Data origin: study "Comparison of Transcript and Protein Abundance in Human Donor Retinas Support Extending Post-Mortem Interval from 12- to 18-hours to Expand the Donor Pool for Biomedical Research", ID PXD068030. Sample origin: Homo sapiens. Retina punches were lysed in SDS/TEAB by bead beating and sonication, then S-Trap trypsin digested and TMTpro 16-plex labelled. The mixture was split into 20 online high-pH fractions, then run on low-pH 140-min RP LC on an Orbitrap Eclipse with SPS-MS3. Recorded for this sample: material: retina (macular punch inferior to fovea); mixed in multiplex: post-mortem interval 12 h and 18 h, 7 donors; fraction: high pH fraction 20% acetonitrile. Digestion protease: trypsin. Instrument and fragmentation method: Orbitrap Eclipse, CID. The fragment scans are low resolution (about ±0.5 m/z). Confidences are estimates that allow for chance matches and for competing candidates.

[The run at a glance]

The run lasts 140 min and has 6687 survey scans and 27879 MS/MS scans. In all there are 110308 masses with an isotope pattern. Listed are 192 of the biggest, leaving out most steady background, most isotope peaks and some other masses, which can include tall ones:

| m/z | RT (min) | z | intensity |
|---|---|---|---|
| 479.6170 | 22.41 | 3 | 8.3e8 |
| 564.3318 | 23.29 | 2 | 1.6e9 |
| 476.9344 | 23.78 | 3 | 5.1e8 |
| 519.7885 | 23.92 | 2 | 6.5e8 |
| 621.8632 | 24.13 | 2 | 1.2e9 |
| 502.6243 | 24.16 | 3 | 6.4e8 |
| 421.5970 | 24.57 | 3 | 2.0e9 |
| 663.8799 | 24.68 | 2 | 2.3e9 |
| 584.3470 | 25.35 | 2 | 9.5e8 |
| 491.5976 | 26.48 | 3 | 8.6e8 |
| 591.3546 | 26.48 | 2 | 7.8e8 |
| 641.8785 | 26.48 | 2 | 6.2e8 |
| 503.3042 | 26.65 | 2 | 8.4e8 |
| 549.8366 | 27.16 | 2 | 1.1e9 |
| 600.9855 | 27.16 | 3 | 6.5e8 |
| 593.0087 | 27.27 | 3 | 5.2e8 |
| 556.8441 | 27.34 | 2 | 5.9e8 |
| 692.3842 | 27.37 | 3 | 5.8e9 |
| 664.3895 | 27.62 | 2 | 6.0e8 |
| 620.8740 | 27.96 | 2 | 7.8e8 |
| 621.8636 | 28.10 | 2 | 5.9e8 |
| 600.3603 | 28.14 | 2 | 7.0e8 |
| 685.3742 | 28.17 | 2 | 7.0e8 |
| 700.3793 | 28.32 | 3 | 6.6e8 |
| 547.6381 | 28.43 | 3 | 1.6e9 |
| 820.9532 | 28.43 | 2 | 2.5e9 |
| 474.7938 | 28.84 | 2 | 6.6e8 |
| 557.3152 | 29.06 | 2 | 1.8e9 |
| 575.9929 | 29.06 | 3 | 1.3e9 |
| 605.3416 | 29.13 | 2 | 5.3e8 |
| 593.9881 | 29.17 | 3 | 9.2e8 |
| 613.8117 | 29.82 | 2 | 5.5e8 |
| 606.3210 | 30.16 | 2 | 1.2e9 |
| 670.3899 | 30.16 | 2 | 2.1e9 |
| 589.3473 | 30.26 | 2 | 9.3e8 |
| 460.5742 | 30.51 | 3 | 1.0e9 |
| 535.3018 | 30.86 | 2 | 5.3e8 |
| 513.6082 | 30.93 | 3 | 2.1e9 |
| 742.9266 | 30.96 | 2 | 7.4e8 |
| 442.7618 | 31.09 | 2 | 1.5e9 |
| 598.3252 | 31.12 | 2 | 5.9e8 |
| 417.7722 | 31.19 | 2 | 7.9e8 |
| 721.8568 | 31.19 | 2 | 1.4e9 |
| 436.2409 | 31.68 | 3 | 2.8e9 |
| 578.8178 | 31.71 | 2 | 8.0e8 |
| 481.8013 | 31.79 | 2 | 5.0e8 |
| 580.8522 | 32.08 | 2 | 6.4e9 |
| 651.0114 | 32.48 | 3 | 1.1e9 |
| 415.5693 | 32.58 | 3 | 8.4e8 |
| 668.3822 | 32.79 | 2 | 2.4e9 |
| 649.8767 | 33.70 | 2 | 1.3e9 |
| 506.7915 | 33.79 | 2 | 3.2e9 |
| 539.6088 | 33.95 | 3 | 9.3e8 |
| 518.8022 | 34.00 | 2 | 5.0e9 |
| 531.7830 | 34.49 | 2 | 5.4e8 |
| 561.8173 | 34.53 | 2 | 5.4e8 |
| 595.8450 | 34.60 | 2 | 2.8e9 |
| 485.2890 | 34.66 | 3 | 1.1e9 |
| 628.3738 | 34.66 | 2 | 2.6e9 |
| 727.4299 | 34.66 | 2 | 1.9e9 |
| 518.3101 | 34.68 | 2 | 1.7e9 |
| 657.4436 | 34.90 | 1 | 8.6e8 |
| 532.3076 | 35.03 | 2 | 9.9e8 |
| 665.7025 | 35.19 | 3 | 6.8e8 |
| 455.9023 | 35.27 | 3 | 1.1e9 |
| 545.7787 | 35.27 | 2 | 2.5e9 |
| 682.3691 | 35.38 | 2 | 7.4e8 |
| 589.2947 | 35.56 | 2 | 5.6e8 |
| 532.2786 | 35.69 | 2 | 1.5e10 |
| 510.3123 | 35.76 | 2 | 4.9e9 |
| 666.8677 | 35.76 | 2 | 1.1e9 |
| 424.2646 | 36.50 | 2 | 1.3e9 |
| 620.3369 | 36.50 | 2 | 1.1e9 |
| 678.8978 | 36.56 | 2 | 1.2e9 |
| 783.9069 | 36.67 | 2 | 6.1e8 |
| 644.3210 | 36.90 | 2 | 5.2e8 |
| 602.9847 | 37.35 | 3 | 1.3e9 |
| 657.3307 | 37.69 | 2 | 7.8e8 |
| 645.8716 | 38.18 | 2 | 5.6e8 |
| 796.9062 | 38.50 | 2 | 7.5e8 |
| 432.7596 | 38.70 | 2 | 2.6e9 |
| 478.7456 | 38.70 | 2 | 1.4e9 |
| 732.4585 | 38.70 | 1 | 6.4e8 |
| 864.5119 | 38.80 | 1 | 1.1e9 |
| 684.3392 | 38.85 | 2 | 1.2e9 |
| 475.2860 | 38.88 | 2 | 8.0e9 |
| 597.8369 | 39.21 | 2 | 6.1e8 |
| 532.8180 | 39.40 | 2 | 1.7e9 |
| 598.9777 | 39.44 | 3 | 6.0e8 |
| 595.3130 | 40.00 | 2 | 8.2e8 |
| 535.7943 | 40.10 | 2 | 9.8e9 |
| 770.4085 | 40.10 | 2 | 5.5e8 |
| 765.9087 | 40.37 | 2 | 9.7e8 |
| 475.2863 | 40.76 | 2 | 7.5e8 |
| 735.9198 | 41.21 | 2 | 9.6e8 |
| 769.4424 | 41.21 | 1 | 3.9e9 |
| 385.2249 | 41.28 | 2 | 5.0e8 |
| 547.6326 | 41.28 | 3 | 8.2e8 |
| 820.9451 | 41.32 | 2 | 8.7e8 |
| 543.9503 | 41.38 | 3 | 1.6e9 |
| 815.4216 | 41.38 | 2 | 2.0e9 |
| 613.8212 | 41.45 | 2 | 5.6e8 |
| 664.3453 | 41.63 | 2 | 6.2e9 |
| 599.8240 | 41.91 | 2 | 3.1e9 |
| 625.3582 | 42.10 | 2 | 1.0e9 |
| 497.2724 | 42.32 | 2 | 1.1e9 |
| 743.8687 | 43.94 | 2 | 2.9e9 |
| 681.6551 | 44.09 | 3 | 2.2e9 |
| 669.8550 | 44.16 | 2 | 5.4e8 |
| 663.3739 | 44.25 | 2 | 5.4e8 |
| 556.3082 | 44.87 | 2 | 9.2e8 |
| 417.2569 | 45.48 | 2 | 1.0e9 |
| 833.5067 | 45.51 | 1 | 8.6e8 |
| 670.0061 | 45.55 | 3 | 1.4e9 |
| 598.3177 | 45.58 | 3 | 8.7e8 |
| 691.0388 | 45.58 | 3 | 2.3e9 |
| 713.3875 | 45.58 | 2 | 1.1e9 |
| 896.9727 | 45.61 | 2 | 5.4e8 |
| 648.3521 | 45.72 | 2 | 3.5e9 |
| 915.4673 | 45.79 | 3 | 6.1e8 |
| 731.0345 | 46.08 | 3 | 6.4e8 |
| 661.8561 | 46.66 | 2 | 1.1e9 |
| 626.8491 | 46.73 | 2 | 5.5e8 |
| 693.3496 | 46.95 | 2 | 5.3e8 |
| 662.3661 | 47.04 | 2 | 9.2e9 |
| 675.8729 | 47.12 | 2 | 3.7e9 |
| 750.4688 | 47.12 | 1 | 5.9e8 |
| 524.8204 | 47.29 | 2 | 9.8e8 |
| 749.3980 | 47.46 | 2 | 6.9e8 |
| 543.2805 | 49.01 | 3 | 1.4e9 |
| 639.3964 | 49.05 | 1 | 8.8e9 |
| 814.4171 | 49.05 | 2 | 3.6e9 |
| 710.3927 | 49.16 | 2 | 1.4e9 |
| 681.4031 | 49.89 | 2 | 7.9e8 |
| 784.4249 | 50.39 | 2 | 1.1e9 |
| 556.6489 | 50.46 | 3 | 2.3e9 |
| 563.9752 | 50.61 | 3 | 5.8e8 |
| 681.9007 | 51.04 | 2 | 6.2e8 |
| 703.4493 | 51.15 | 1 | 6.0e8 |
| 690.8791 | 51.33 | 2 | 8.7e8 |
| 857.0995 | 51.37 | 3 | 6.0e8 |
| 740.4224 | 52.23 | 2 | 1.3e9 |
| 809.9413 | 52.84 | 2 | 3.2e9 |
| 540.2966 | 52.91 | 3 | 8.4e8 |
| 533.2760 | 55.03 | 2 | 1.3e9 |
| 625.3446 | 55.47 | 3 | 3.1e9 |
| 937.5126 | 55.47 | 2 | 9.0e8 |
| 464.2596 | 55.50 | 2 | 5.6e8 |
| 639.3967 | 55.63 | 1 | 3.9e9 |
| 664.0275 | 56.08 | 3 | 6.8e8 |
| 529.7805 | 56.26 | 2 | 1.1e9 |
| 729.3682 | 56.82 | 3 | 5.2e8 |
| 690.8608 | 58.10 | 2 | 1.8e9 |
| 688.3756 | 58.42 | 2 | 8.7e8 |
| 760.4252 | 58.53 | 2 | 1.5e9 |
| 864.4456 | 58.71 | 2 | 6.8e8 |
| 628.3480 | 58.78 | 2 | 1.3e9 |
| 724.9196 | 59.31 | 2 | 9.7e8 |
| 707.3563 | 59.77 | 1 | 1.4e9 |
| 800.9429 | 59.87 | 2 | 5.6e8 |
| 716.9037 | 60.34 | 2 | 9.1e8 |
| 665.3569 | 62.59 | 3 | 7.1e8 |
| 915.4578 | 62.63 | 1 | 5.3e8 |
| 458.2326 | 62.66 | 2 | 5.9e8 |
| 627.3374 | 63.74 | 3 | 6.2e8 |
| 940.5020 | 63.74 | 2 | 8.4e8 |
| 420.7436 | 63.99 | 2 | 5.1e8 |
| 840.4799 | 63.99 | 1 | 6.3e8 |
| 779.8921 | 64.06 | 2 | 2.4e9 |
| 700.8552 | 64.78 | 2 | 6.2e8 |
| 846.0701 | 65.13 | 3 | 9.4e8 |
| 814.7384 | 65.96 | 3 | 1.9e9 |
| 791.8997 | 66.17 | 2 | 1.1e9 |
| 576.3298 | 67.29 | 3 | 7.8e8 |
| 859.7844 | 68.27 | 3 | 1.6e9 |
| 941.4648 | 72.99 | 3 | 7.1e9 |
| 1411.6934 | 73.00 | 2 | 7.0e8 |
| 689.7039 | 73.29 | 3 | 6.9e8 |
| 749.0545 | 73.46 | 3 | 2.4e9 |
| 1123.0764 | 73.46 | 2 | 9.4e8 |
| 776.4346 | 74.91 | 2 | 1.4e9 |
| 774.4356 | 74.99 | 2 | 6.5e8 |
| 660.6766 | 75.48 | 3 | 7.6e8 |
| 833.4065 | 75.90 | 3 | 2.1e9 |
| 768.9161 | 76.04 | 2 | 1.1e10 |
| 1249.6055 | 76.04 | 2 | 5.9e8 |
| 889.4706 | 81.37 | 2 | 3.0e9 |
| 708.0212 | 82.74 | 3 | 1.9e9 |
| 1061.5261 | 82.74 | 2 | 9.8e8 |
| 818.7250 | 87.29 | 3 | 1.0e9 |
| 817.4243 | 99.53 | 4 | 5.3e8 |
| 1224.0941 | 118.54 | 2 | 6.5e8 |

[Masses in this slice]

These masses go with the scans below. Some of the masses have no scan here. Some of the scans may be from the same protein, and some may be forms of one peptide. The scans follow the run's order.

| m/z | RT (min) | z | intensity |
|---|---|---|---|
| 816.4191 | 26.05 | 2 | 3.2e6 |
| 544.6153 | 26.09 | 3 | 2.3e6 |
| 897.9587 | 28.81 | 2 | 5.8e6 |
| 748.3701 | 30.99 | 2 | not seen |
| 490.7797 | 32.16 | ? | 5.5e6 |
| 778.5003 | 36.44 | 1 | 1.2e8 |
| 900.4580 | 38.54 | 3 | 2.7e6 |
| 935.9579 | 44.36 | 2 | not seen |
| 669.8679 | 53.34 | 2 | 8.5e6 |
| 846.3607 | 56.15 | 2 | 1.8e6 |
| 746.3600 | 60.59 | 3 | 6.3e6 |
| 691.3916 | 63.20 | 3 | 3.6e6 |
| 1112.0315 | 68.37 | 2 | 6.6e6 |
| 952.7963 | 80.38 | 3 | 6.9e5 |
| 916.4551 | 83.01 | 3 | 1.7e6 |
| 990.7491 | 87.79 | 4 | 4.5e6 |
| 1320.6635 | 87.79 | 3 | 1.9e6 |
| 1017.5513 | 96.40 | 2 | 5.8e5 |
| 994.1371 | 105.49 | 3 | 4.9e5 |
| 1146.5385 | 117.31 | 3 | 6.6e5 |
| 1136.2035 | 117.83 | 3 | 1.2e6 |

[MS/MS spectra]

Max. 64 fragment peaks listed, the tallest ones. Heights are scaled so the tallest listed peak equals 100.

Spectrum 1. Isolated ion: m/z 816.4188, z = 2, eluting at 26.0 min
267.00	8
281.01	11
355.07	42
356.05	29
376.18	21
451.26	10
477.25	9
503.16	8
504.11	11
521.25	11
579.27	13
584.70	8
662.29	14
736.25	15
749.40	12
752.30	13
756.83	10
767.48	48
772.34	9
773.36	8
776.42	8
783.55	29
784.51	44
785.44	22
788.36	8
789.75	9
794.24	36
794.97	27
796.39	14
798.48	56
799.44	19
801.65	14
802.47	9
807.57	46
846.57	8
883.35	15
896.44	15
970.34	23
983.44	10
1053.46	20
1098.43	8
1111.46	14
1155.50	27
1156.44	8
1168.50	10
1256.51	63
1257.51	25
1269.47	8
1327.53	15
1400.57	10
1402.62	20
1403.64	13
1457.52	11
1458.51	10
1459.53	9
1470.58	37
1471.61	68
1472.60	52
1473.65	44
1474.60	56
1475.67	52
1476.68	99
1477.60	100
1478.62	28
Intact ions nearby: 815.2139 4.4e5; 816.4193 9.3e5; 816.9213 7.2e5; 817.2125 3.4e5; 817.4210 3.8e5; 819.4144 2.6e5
What it could be:
  [TMTpro]-ATGQSFSQGTTSR (99%)
Protein: Catenin delta-2 (CTNND2, Q9UQB3)
Fragment annotation: 521.25 is y5; 736.25 is y7; 883.35 is y8; 970.34 is y9; 1098.43 is y10; 1155.50 is y11; 1256.51 is y12; 376.18 is b1; 477.25 is b2; 662.29 is b4; 749.40 is b5; 896.44 is b6; 983.44 is b7; 1111.46 is b8; 1168.50 is b9; 1269.47 is b10; 1457.52 is b12; 503.16 is y5-H2O; 504.11 is y5-NH3; 807.57 is p-H2O 2+; 1156.44 is y11 isotope; 1257.51 is y12 isotope; 1458.51 is b12 isotope

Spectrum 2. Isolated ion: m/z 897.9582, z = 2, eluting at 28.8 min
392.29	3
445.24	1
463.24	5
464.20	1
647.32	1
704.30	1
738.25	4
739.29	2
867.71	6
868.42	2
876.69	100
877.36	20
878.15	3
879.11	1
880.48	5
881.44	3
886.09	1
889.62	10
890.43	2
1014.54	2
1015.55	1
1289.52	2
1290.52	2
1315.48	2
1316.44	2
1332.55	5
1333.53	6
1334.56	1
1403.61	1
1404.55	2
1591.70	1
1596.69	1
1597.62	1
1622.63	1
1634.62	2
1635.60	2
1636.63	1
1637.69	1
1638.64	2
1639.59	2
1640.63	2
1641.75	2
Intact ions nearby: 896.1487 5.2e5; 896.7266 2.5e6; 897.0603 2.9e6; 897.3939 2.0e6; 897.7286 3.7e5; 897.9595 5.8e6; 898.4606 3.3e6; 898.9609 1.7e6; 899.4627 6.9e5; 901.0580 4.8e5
What it could be: not identified

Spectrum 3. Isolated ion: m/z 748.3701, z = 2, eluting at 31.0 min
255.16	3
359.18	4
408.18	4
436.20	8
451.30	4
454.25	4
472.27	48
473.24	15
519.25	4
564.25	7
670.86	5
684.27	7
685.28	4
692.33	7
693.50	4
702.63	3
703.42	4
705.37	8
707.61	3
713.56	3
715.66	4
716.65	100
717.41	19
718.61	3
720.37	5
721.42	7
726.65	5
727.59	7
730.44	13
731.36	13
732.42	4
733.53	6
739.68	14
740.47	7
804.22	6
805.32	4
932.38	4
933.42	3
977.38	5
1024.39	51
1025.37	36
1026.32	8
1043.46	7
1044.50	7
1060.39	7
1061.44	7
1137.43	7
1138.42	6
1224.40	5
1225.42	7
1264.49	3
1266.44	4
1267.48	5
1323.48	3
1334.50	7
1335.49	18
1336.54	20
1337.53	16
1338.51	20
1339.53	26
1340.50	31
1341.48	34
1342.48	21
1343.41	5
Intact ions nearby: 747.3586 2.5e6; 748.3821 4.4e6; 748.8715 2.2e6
What it could be:
  [TMTpro]-MQQGC[Carbamidomethyl]DISPR (99%)
Protein: Glutamate receptor 2 (GRIA2, P42262) (or a close relative)
Fragment annotation: 359.18 is y3; 472.27 is y4; 804.22 is y7; 932.38 is y8; 1060.39 is y9; 436.20 is b1; 564.25 is b2; 692.33 is b3; 1024.39 is b6; 1137.43 is b7; 1224.40 is b8; 255.16 is y2-NH3; 454.25 is y4-H2O; 1043.46 is y9-NH3; 731.36 is b4-H2O; 408.18 is a1; 721.42 is a4; 473.24 is y4 isotope; 693.50 is b3 isotope; 805.32 is y7 isotope; 1025.37 is b6 isotope; 1138.42 is b7 isotope

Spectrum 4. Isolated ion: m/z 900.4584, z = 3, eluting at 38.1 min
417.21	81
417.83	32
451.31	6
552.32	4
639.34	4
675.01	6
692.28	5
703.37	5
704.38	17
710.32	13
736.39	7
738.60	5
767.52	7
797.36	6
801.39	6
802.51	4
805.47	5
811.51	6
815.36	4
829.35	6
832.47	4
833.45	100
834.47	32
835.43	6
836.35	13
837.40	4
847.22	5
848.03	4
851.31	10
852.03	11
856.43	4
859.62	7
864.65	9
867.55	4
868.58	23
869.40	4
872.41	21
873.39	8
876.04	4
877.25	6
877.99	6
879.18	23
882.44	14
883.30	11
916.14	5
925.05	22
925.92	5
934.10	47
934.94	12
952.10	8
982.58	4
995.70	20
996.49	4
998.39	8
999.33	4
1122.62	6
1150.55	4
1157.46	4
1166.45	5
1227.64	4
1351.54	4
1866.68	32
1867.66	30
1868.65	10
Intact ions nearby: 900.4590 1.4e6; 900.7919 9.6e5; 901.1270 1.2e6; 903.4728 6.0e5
What it could be:
  TGSPGGPGVSGGSPAGGAGGGSSGLPPSTK[TMTpro] (90%)
Protein: Cytoplasmic dynein 1 light intermediate chain 1 (DYNC1LI1, Q9Y6G9)
Fragment annotation: 451.31 is y1; 552.32 is y2; 639.34 is y3; 736.39 is y4; 833.45 is y5; 417.21 is y5 2+; 675.01 is y12 2+; 767.52 is y15 2+; 851.31 is y17 2+; 952.10 is y20 2+; 995.70 is y21 2+; 1150.55 is y25 2+; 1227.64 is y27 2+; 710.32 is b9; 797.36 is b10; 998.39 is b13; 1166.45 is b15; 1351.54 is b18; 805.47 is b22 2+; 877.25 is b24 2+; 1866.68 is b25; 934.10 is b25 2+; 982.58 is b26 2+; 815.36 is y5-H2O; 692.28 is b9-H2O; 836.35 is b11-H2O; 868.58 is b24-H2O 2+; 925.05 is b25-H2O 2+; 834.47 is y5 isotope; 837.40 is b11-H2O isotope; 999.33 is b13 isotope; 1867.66 is b25 isotope

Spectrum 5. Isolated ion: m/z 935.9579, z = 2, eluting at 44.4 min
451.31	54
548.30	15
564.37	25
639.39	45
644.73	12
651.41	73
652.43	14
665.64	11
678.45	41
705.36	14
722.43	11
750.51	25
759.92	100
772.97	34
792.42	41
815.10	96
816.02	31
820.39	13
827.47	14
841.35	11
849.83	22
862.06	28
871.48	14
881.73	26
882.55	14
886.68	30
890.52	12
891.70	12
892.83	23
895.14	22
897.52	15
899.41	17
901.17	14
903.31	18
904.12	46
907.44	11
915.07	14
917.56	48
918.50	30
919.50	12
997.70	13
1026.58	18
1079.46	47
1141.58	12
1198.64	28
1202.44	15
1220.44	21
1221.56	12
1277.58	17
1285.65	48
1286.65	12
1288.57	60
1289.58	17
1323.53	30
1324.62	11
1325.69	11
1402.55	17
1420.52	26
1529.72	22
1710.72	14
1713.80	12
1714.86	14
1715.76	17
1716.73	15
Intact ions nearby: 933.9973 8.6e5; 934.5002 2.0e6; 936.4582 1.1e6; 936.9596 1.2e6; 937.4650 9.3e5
What it could be:
  [TMTpro]-QDAC[Carbamidomethyl]QGDSGGVFAVR (90%)
Protein: Complement C1r subcomponent (C1R, P00736)
Fragment annotation: 705.36 is y7; 792.42 is y8; 1323.53 is y13; 548.30 is b2; 1079.46 is b7; 1420.52 is y14-H2O; 890.52 is b5-NH3 or y9-NH3; 907.44 is b5 or y9; 1324.62 is y13 isotope

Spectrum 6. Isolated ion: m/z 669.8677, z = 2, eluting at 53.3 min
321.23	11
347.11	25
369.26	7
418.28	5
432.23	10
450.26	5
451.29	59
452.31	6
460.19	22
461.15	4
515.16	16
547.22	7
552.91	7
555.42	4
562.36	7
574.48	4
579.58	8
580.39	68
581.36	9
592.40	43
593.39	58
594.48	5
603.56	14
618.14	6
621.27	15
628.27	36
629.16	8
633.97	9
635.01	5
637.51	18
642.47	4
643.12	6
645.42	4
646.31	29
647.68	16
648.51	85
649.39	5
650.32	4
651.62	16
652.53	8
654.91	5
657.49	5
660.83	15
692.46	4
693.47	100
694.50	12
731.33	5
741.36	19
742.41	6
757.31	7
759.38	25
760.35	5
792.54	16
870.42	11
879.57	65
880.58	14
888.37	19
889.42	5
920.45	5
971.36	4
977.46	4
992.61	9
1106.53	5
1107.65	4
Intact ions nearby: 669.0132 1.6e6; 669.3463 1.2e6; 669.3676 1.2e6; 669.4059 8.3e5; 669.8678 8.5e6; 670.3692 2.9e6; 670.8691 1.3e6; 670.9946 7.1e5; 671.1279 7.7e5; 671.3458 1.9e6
What it could be:
  C[Carbamidomethyl]DAISVLEK[TMTpro] (99%)
Protein: Cytoplasmic dynein 1 light intermediate chain 1 (DYNC1LI1, Q9Y6G9)
Fragment annotation: 451.29 is y1; 580.39 is y2; 693.47 is y3; 792.54 is y4; 879.57 is y5; 992.61 is y6; 347.11 is b3; 460.19 is b4; 547.22 is b5; 646.31 is b6; 759.38 is b7; 888.37 is b8; 562.36 is y2-H2O; 628.27 is b6-H2O; 741.36 is b7-H2O; 870.42 is b8-H2O; 432.23 is a4; 660.83 is p-H2O 2+; 452.31 is y1 isotope; 461.15 is b4 isotope; 581.36 is y2 isotope; 629.16 is b6-H2O isotope; 694.50 is y3 isotope; 742.41 is b7-H2O isotope; 760.35 is b7 isotope; 880.58 is y5 isotope; 889.42 is b8 isotope

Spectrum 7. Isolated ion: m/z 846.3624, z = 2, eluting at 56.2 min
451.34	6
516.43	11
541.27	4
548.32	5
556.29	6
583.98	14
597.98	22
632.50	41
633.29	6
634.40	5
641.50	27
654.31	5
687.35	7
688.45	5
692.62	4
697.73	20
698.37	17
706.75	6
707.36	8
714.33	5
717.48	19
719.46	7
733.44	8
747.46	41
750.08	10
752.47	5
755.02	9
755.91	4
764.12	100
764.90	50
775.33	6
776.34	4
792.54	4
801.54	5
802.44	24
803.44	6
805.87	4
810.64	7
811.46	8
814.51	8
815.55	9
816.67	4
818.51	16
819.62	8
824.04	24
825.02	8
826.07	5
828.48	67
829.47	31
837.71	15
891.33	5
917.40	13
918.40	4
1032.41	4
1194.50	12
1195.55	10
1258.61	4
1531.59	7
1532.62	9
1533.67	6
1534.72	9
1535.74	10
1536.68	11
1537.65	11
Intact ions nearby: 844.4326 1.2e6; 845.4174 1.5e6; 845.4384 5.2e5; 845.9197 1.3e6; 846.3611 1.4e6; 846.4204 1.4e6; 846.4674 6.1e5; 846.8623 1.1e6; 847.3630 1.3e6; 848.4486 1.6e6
What it could be:
  [TMTpro]-GGHMDDGGYSMNF (99%)
Protein: RNA-binding motif protein, X chromosome (RBMX, P38159) (or a close relative)
Fragment annotation: 775.33 is y7; 556.29 is b3; 687.35 is b4; 802.44 is b5; 917.40 is b6; 516.43 is b8 2+; 1194.50 is b9; 597.98 is b9 2+; 641.50 is b10 2+; 764.12 is b12 2+; 632.50 is b10-H2O 2+; 803.44 is b5 isotope; 918.40 is b6 isotope; 1195.55 is b9 isotope

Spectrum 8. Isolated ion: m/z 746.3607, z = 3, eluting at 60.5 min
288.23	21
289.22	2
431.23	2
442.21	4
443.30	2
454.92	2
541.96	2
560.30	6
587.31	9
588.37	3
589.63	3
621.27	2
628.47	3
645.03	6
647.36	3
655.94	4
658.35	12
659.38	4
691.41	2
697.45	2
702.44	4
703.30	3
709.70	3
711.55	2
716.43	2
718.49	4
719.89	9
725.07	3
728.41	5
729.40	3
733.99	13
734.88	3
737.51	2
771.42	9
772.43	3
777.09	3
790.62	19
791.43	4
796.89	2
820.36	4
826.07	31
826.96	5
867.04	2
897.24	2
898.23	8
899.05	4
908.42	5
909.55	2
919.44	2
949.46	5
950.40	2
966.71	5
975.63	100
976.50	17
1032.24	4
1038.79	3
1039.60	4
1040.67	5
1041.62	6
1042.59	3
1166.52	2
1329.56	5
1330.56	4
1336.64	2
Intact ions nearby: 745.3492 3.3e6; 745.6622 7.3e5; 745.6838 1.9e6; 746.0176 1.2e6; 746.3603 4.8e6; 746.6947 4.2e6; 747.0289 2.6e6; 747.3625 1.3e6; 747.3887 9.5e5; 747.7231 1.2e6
What it could be:
  [TMTpro]-EAWEEC[Carbamidomethyl]GYHLAPSDLR (99%)
Protein: Uridine diphosphate glucose pyrophosphatase NUDT14 (NUDT14, O95848)
Fragment annotation: 288.23 is y2; 587.31 is y5; 658.35 is y6; 771.42 is y7; 908.42 is y8; 645.03 is y11 2+; 691.41 is b3; 820.36 is b4; 949.46 is b5; 1166.52 is b7; 1329.56 is b8; 733.99 is b9 2+; 790.62 is b10 2+; 826.07 is b11 2+; 975.63 is b14 2+; 588.37 is y5 isotope; 659.38 is y6 isotope; 772.43 is y7 isotope; 909.55 is y8 isotope; 950.40 is b5 isotope; 1330.56 is b8 isotope

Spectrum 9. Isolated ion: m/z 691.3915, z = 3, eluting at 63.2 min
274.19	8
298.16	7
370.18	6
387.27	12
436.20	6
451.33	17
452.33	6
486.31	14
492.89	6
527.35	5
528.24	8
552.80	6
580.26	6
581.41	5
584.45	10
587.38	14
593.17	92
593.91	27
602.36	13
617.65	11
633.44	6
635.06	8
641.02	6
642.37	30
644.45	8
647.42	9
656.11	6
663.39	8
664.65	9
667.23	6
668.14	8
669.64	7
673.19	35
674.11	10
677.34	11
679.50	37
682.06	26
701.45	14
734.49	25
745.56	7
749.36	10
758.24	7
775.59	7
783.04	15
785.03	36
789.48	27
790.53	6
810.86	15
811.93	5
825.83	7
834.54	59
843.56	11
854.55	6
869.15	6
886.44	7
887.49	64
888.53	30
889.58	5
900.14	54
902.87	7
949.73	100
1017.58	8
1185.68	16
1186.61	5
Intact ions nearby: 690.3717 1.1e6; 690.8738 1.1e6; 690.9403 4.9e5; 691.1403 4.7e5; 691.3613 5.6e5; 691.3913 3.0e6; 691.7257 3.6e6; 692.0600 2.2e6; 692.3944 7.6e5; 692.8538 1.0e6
What it could be:
  [TMTpro]-EPAVGEPAEVTTTVLVR (99%)
Protein: Intercellular adhesion molecule 1 (ICAM1, P05362)
Fragment annotation: 274.19 is y2; 387.27 is y3; 486.31 is y4; 587.38 is y5; 789.48 is y7; 1017.58 is y9; 1185.68 is y11; 602.36 is b3; 701.45 is b4; 887.49 is b6; 528.24 is b8 2+; 642.37 is b10 2+; 843.56 is b14 2+; 900.14 is b15 2+; 949.73 is b16 2+; 370.18 is y3-NH3; 677.34 is y13-H2O 2+; 633.44 is b10-H2O 2+; 734.49 is b12-H2O 2+; 785.03 is b13-H2O 2+; 834.54 is b14-H2O 2+; 593.17 is b9 2+ or y11 2+; 790.53 is y7 isotope; 1186.61 is y11 isotope

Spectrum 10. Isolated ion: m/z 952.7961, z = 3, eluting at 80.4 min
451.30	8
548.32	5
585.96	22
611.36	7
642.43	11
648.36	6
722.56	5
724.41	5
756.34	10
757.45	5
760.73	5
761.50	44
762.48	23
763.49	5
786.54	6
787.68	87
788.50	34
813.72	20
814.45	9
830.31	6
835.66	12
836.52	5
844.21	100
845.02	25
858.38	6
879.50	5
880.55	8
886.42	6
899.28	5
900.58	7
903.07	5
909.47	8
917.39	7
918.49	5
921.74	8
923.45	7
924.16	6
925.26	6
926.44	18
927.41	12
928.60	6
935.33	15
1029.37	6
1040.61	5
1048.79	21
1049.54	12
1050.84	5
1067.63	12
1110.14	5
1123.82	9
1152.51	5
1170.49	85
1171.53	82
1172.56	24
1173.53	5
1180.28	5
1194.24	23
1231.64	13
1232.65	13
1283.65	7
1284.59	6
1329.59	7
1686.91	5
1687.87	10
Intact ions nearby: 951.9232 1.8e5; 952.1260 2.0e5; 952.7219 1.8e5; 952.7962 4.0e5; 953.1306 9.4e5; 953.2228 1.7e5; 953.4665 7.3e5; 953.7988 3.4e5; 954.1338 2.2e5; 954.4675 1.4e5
What it could be:
  [TMTpro]-TLEIPGNSDPNMIPDGDFN[Deamidated]SYVR (75%)
  something unlisted (25%)
Protein: Complement C4-A (C4A, P0C0L4) (or a close relative), if the peptide is right
Fragment annotation: 786.54 is y6; 451.30 is y7 2+; 1170.49 is y10; 585.96 is y10 2+; 1283.65 is y11; 642.43 is y11 2+; 813.72 is y14 2+; 1048.79 is y19 2+; 648.36 is b3; 761.50 is b4; 858.38 is b5; 1231.64 is b9; 787.68 is b12 2+; 1686.91 is b13; 844.21 is b13 2+; 1152.51 is y10-H2O; 762.48 is b4 isotope; 1284.59 is y11 isotope

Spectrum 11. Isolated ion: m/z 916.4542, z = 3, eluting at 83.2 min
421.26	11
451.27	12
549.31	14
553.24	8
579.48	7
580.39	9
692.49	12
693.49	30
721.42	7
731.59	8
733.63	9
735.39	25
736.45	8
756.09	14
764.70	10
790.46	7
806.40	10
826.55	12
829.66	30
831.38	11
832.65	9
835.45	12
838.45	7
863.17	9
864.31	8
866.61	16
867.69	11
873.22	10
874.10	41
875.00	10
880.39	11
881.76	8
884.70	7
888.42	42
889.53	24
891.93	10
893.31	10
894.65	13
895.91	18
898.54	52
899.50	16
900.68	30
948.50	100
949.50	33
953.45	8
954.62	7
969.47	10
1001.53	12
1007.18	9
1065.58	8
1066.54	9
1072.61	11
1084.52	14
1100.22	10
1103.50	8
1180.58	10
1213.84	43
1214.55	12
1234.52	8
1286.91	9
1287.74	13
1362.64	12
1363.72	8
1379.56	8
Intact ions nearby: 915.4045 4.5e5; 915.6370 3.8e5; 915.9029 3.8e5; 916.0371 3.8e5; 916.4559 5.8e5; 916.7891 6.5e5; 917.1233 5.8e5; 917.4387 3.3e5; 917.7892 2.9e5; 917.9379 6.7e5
What it could be:
  [TMTpro]-ESENALPIQVDYDAYDAQVFR (99%)
Protein: GATOR1 complex protein DEPDC5 (DEPDC5, O75140)
Fragment annotation: 421.26 is y3; 549.31 is y4; 735.39 is y6; 898.54 is y7; 969.47 is y8; 1084.52 is y9; 1362.64 is y11; 731.59 is y12 2+; 900.68 is y15 2+; 835.45 is b5; 948.50 is b6; 693.49 is b10 2+; 832.65 is b12 2+; 1007.18 is b15 2+; 1100.22 is b17 2+; 1213.84 is b19 2+; 1066.54 is y9-H2O; 736.45 is y6 isotope; 899.50 is y7 isotope; 949.50 is b6 isotope; 1363.72 is y11 isotope

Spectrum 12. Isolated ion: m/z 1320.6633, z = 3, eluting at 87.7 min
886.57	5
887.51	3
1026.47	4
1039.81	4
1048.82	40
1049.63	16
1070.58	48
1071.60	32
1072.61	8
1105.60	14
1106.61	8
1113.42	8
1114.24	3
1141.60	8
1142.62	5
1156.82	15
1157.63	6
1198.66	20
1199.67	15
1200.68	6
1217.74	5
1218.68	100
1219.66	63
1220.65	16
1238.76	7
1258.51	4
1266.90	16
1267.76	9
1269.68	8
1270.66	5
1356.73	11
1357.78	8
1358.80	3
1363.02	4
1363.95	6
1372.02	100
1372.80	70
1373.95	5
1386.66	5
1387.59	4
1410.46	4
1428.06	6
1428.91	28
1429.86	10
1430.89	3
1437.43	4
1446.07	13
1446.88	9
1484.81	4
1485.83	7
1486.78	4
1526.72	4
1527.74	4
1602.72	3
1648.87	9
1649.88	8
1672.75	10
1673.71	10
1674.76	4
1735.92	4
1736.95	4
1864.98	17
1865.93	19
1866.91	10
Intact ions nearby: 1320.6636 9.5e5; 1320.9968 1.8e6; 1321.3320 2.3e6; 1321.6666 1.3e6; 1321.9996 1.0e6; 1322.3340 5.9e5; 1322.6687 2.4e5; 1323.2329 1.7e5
What it could be:
  [TMTpro]-EGSLGDELLPLGYSEPEQQEGASAGAPSPTLELASR (90%)
Protein: BTB/POZ domain-containing protein KCTD12 (KCTD12, Q96CX2)
Fragment annotation: 886.57 is y8; 1070.58 is y10; 1141.60 is y11; 1198.66 is y12; 1269.68 is y13; 1356.73 is y14; 1048.82 is y21 2+; 1113.42 is y22 2+; 1156.82 is y23 2+; 1266.90 is y25 2+; 1372.02 is y27 2+; 1105.60 is b8; 1218.68 is b9; 1428.91 is b11; 1485.83 is b12; 1648.87 is b13; 1735.92 is b14; 1864.98 is b15; 1446.07 is b26 2+; 887.51 is y8 isotope; 1071.60 is y10 isotope; 1106.61 is b8 isotope; 1142.62 is y11 isotope; 1199.67 is y12 isotope; 1219.66 is b9 isotope; 1270.66 is y13 isotope; 1357.78 is y14 isotope; 1429.86 is b11 isotope; 1486.78 is b12 isotope; 1649.88 is b13 isotope; 1736.95 is b14 isotope; 1865.93 is b15 isotope

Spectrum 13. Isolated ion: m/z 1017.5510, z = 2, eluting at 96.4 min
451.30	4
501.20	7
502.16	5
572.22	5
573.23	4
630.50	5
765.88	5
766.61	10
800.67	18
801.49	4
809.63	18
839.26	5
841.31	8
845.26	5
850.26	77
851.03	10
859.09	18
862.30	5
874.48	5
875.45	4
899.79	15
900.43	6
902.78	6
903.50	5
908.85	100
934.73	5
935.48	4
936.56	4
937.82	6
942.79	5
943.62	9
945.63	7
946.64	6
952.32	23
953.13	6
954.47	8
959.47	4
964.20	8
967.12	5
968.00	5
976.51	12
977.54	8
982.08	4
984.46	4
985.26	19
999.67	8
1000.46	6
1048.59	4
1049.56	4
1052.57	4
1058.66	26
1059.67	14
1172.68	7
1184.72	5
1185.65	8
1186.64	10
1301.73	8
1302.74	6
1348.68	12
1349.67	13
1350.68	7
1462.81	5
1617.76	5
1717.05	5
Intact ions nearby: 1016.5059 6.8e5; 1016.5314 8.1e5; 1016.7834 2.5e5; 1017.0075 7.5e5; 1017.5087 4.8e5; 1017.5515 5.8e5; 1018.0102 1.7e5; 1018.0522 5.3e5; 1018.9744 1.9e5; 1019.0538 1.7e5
What it could be:
  [TMTpro]-LIVDEAINEDNSVVSL (90%)
Protein: Transitional endoplasmic reticulum ATPase (VCP, P55072)
Fragment annotation: 862.30 is y8; 976.51 is y9; 630.50 is b3; 874.48 is b5; 945.63 is b6; 1058.66 is b7; 1172.68 is b8; 1301.73 is b9; 1617.76 is b12; 1717.05 is b13; 959.47 is y9-NH3; 977.54 is y9 isotope; 1059.67 is b7 isotope; 1302.74 is b9 isotope

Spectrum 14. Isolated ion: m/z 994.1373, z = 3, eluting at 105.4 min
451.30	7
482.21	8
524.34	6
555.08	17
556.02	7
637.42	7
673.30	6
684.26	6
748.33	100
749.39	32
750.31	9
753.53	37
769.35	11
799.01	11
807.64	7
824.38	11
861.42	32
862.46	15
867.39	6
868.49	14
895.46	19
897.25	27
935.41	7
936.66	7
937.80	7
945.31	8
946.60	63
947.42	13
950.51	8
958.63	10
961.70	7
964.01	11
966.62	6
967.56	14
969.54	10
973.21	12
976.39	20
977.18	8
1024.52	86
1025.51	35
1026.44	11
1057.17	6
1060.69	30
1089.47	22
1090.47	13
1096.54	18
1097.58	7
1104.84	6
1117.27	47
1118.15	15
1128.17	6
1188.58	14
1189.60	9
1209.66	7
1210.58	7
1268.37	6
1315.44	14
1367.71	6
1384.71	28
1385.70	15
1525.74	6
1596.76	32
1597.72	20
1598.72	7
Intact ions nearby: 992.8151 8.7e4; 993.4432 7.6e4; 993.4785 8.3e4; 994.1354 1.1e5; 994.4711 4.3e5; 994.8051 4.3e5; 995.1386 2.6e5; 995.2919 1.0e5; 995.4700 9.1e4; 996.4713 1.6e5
What it could be:
  [TMTpro]-WDFAAEPEDC[Carbamidomethyl]APVVVELPEGIEM[Oxidation]G (90%)
Protein: Protein AAR2 homolog (AAR2, Q9Y312)
Fragment annotation: 748.33 is y7; 861.42 is y8; 1089.47 is y10; 1188.58 is y11; 1384.71 is y13; 753.53 is b3; 824.38 is b4; 895.46 is b5; 1024.52 is b6; 1525.74 is b10; 1596.76 is b11; 799.01 is b11 2+; 897.25 is b13 2+; 946.60 is b14 2+; 1060.69 is b16 2+; 1117.27 is b17 2+; 1315.44 is b21 2+; 749.39 is y7 isotope; 862.46 is y8 isotope; 1025.51 is b6 isotope; 1090.47 is y10 isotope; 1189.60 is y11 isotope; 1385.70 is y13 isotope; 1597.72 is b11 isotope

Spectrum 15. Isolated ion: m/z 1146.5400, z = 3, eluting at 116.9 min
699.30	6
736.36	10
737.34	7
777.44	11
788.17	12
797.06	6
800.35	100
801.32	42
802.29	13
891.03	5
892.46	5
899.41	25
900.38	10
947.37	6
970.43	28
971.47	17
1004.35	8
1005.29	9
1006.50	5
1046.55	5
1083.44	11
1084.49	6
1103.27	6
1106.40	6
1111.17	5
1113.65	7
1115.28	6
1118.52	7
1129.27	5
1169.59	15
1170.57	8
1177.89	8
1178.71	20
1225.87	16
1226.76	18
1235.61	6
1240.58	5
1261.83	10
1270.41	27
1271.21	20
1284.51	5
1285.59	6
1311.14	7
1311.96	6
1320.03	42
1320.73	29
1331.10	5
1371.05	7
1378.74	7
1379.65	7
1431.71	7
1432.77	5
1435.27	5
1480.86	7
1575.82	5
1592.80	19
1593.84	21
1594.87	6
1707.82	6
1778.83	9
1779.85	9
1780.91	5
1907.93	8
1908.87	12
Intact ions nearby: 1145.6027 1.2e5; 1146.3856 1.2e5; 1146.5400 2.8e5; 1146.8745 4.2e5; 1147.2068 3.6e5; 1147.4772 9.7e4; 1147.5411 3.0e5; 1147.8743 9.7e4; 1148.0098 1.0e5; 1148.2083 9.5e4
What it could be:
  [TMTpro]-MDLIDLEDETIDAEVM[Oxidation]NSLAVTM[Oxidation]DDFR (99%)
Protein: Transitional endoplasmic reticulum ATPase (VCP, P55072)
Fragment annotation: 699.30 is y5; 800.35 is y6; 899.41 is y7; 970.43 is y8; 1083.44 is y9; 1284.51 is y11; 1431.71 is y12; 1331.10 is y23 2+; 777.44 is b4; 892.46 is b5; 1592.80 is b11; 1707.82 is b12; 1778.83 is b13; 1907.93 is b14; 1177.89 is b18 2+; 1270.41 is b20 2+; 1320.03 is b21 2+; 1225.87 is b19-H2O 2+; 801.32 is y6 isotope; 900.38 is y7 isotope; 971.47 is y8 isotope; 1084.49 is y9 isotope; 1432.77 is y12 isotope; 1593.84 is b11 isotope; 1779.85 is b13 isotope

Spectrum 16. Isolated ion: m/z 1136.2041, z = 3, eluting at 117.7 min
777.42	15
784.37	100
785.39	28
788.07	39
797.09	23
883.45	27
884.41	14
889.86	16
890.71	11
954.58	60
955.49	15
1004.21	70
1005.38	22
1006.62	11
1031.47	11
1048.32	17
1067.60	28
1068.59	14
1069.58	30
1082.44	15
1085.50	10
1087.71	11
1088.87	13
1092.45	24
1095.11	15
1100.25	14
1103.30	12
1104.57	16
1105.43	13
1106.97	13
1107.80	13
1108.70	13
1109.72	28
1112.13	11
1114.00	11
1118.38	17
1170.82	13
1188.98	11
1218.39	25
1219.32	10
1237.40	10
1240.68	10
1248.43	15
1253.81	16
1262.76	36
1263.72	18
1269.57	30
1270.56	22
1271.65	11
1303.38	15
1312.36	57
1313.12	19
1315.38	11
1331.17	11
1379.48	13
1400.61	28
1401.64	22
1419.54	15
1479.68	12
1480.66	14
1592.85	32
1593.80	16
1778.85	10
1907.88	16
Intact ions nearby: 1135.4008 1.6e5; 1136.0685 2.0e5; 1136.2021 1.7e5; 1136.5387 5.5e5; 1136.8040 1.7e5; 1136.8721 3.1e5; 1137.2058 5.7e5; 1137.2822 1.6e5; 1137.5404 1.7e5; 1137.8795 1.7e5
Relative to scan 15, this peptide measures about 31.01 Da lighter. Recurring here: scan 15's b4, b11, b13 and b14. Shifted by that mass: that scan's y12 to 1400.61.
What it could be:
  [TMTpro]-MDLIDLEDETIDAEVMN[Deamidated]SLAVTMDDFR (65%)
  something unlisted (35%)
Protein: Transitional endoplasmic reticulum ATPase (VCP, P55072), if the peptide is right
Fragment annotation: 784.37 is y6; 883.45 is y7; 1067.60 is y9; 1269.57 is y11; 1400.61 is y12; 777.42 is b4; 1479.68 is b10; 1592.85 is b11; 1778.85 is b13; 1907.88 is b14; 1004.21 is b15 2+; 1069.58 is b16 2+; 1170.82 is b18 2+; 1262.76 is b20 2+; 1312.36 is b21 2+; 1253.81 is b20-H2O 2+; 1303.38 is b21-H2O 2+; 954.58 is b14 2+ or y8; 785.39 is y6 isotope; 884.41 is y7 isotope; 1068.59 is y9 isotope; 1270.56 is y11 isotope; 1401.64 is y12 isotope; 1593.80 is b11 isotope

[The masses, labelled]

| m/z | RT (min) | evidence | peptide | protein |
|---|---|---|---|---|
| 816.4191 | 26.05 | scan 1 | [TMTpro]-ATGQSFSQGTTSR | CTNND2 |
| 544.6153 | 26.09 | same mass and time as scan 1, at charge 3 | [TMTpro]-ATGQSFSQGTTSR | CTNND2 |
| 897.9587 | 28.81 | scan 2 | unlabelled | - |
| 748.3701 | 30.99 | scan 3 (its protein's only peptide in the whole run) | [TMTpro]-MQQGC[Carbamidomethyl]DISPR | GRIA2 (or a close relative) (rests on one peptide) |
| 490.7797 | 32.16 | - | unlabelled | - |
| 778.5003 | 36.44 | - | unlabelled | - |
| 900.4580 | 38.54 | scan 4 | TGSPGGPGVSGGSPAGGAGGGSSGLPPSTK[TMTpro] | DYNC1LI1 |
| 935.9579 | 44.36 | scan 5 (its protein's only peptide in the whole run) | [TMTpro]-QDAC[Carbamidomethyl]QGDSGGVFAVR | C1R (rests on one peptide) |
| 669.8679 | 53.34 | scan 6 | C[Carbamidomethyl]DAISVLEK[TMTpro] | DYNC1LI1 |
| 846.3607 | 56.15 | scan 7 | [TMTpro]-GGHMDDGGYSMNF | RBMX (or a close relative) |
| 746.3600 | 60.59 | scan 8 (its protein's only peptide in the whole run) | [TMTpro]-EAWEEC[Carbamidomethyl]GYHLAPSDLR | NUDT14 (rests on one peptide) |
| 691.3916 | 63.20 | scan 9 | [TMTpro]-EPAVGEPAEVTTTVLVR | ICAM1 |
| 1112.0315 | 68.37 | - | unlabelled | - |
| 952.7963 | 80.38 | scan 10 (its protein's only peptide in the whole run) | [TMTpro]-TLEIPGNSDPNMIPDGDFN[Deamidated]SYVR (uncertain) | C4A (or a close relative), if the peptide is right (rests on one peptide) |
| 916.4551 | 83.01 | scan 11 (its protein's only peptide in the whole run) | [TMTpro]-ESENALPIQVDYDAYDAQVFR | DEPDC5 (rests on one peptide) |
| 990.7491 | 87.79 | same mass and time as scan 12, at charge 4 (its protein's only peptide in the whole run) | [TMTpro]-EGSLGDELLPLGYSEPEQQEGASAGAPSPTLELASR | KCTD12 (rests on one peptide) |
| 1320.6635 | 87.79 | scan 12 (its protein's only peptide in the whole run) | [TMTpro]-EGSLGDELLPLGYSEPEQQEGASAGAPSPTLELASR | KCTD12 (rests on one peptide) |
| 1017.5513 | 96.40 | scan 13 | [TMTpro]-LIVDEAINEDNSVVSL | VCP |
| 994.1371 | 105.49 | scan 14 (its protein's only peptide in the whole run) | [TMTpro]-WDFAAEPEDC[Carbamidomethyl]APVVVELPEGIEM[Oxidation]G | AAR2 (rests on one peptide) |
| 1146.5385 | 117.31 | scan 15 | [TMTpro]-MDLIDLEDETIDAEVM[Oxidation]NSLAVTM[Oxidation]DDFR | VCP |
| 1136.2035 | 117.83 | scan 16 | [TMTpro]-MDLIDLEDETIDAEVMN[Deamidated]SLAVTMDDFR (uncertain) | VCP, if the peptide is right |

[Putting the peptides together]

- Scans 4 and 6: 2 peptides of Cytoplasmic dynein 1 light intermediate chain 1 (DYNC1LI1, Q9Y6G9). These scans cover residues 247-255 and 456-485 of its 523 residues.
- Scans 13 and 15: 2 peptides of Transitional endoplasmic reticulum ATPase (VCP, P55072). These scans cover residues 26-41 and 427-453 of its 806 residues. Scan 16 may belong here too.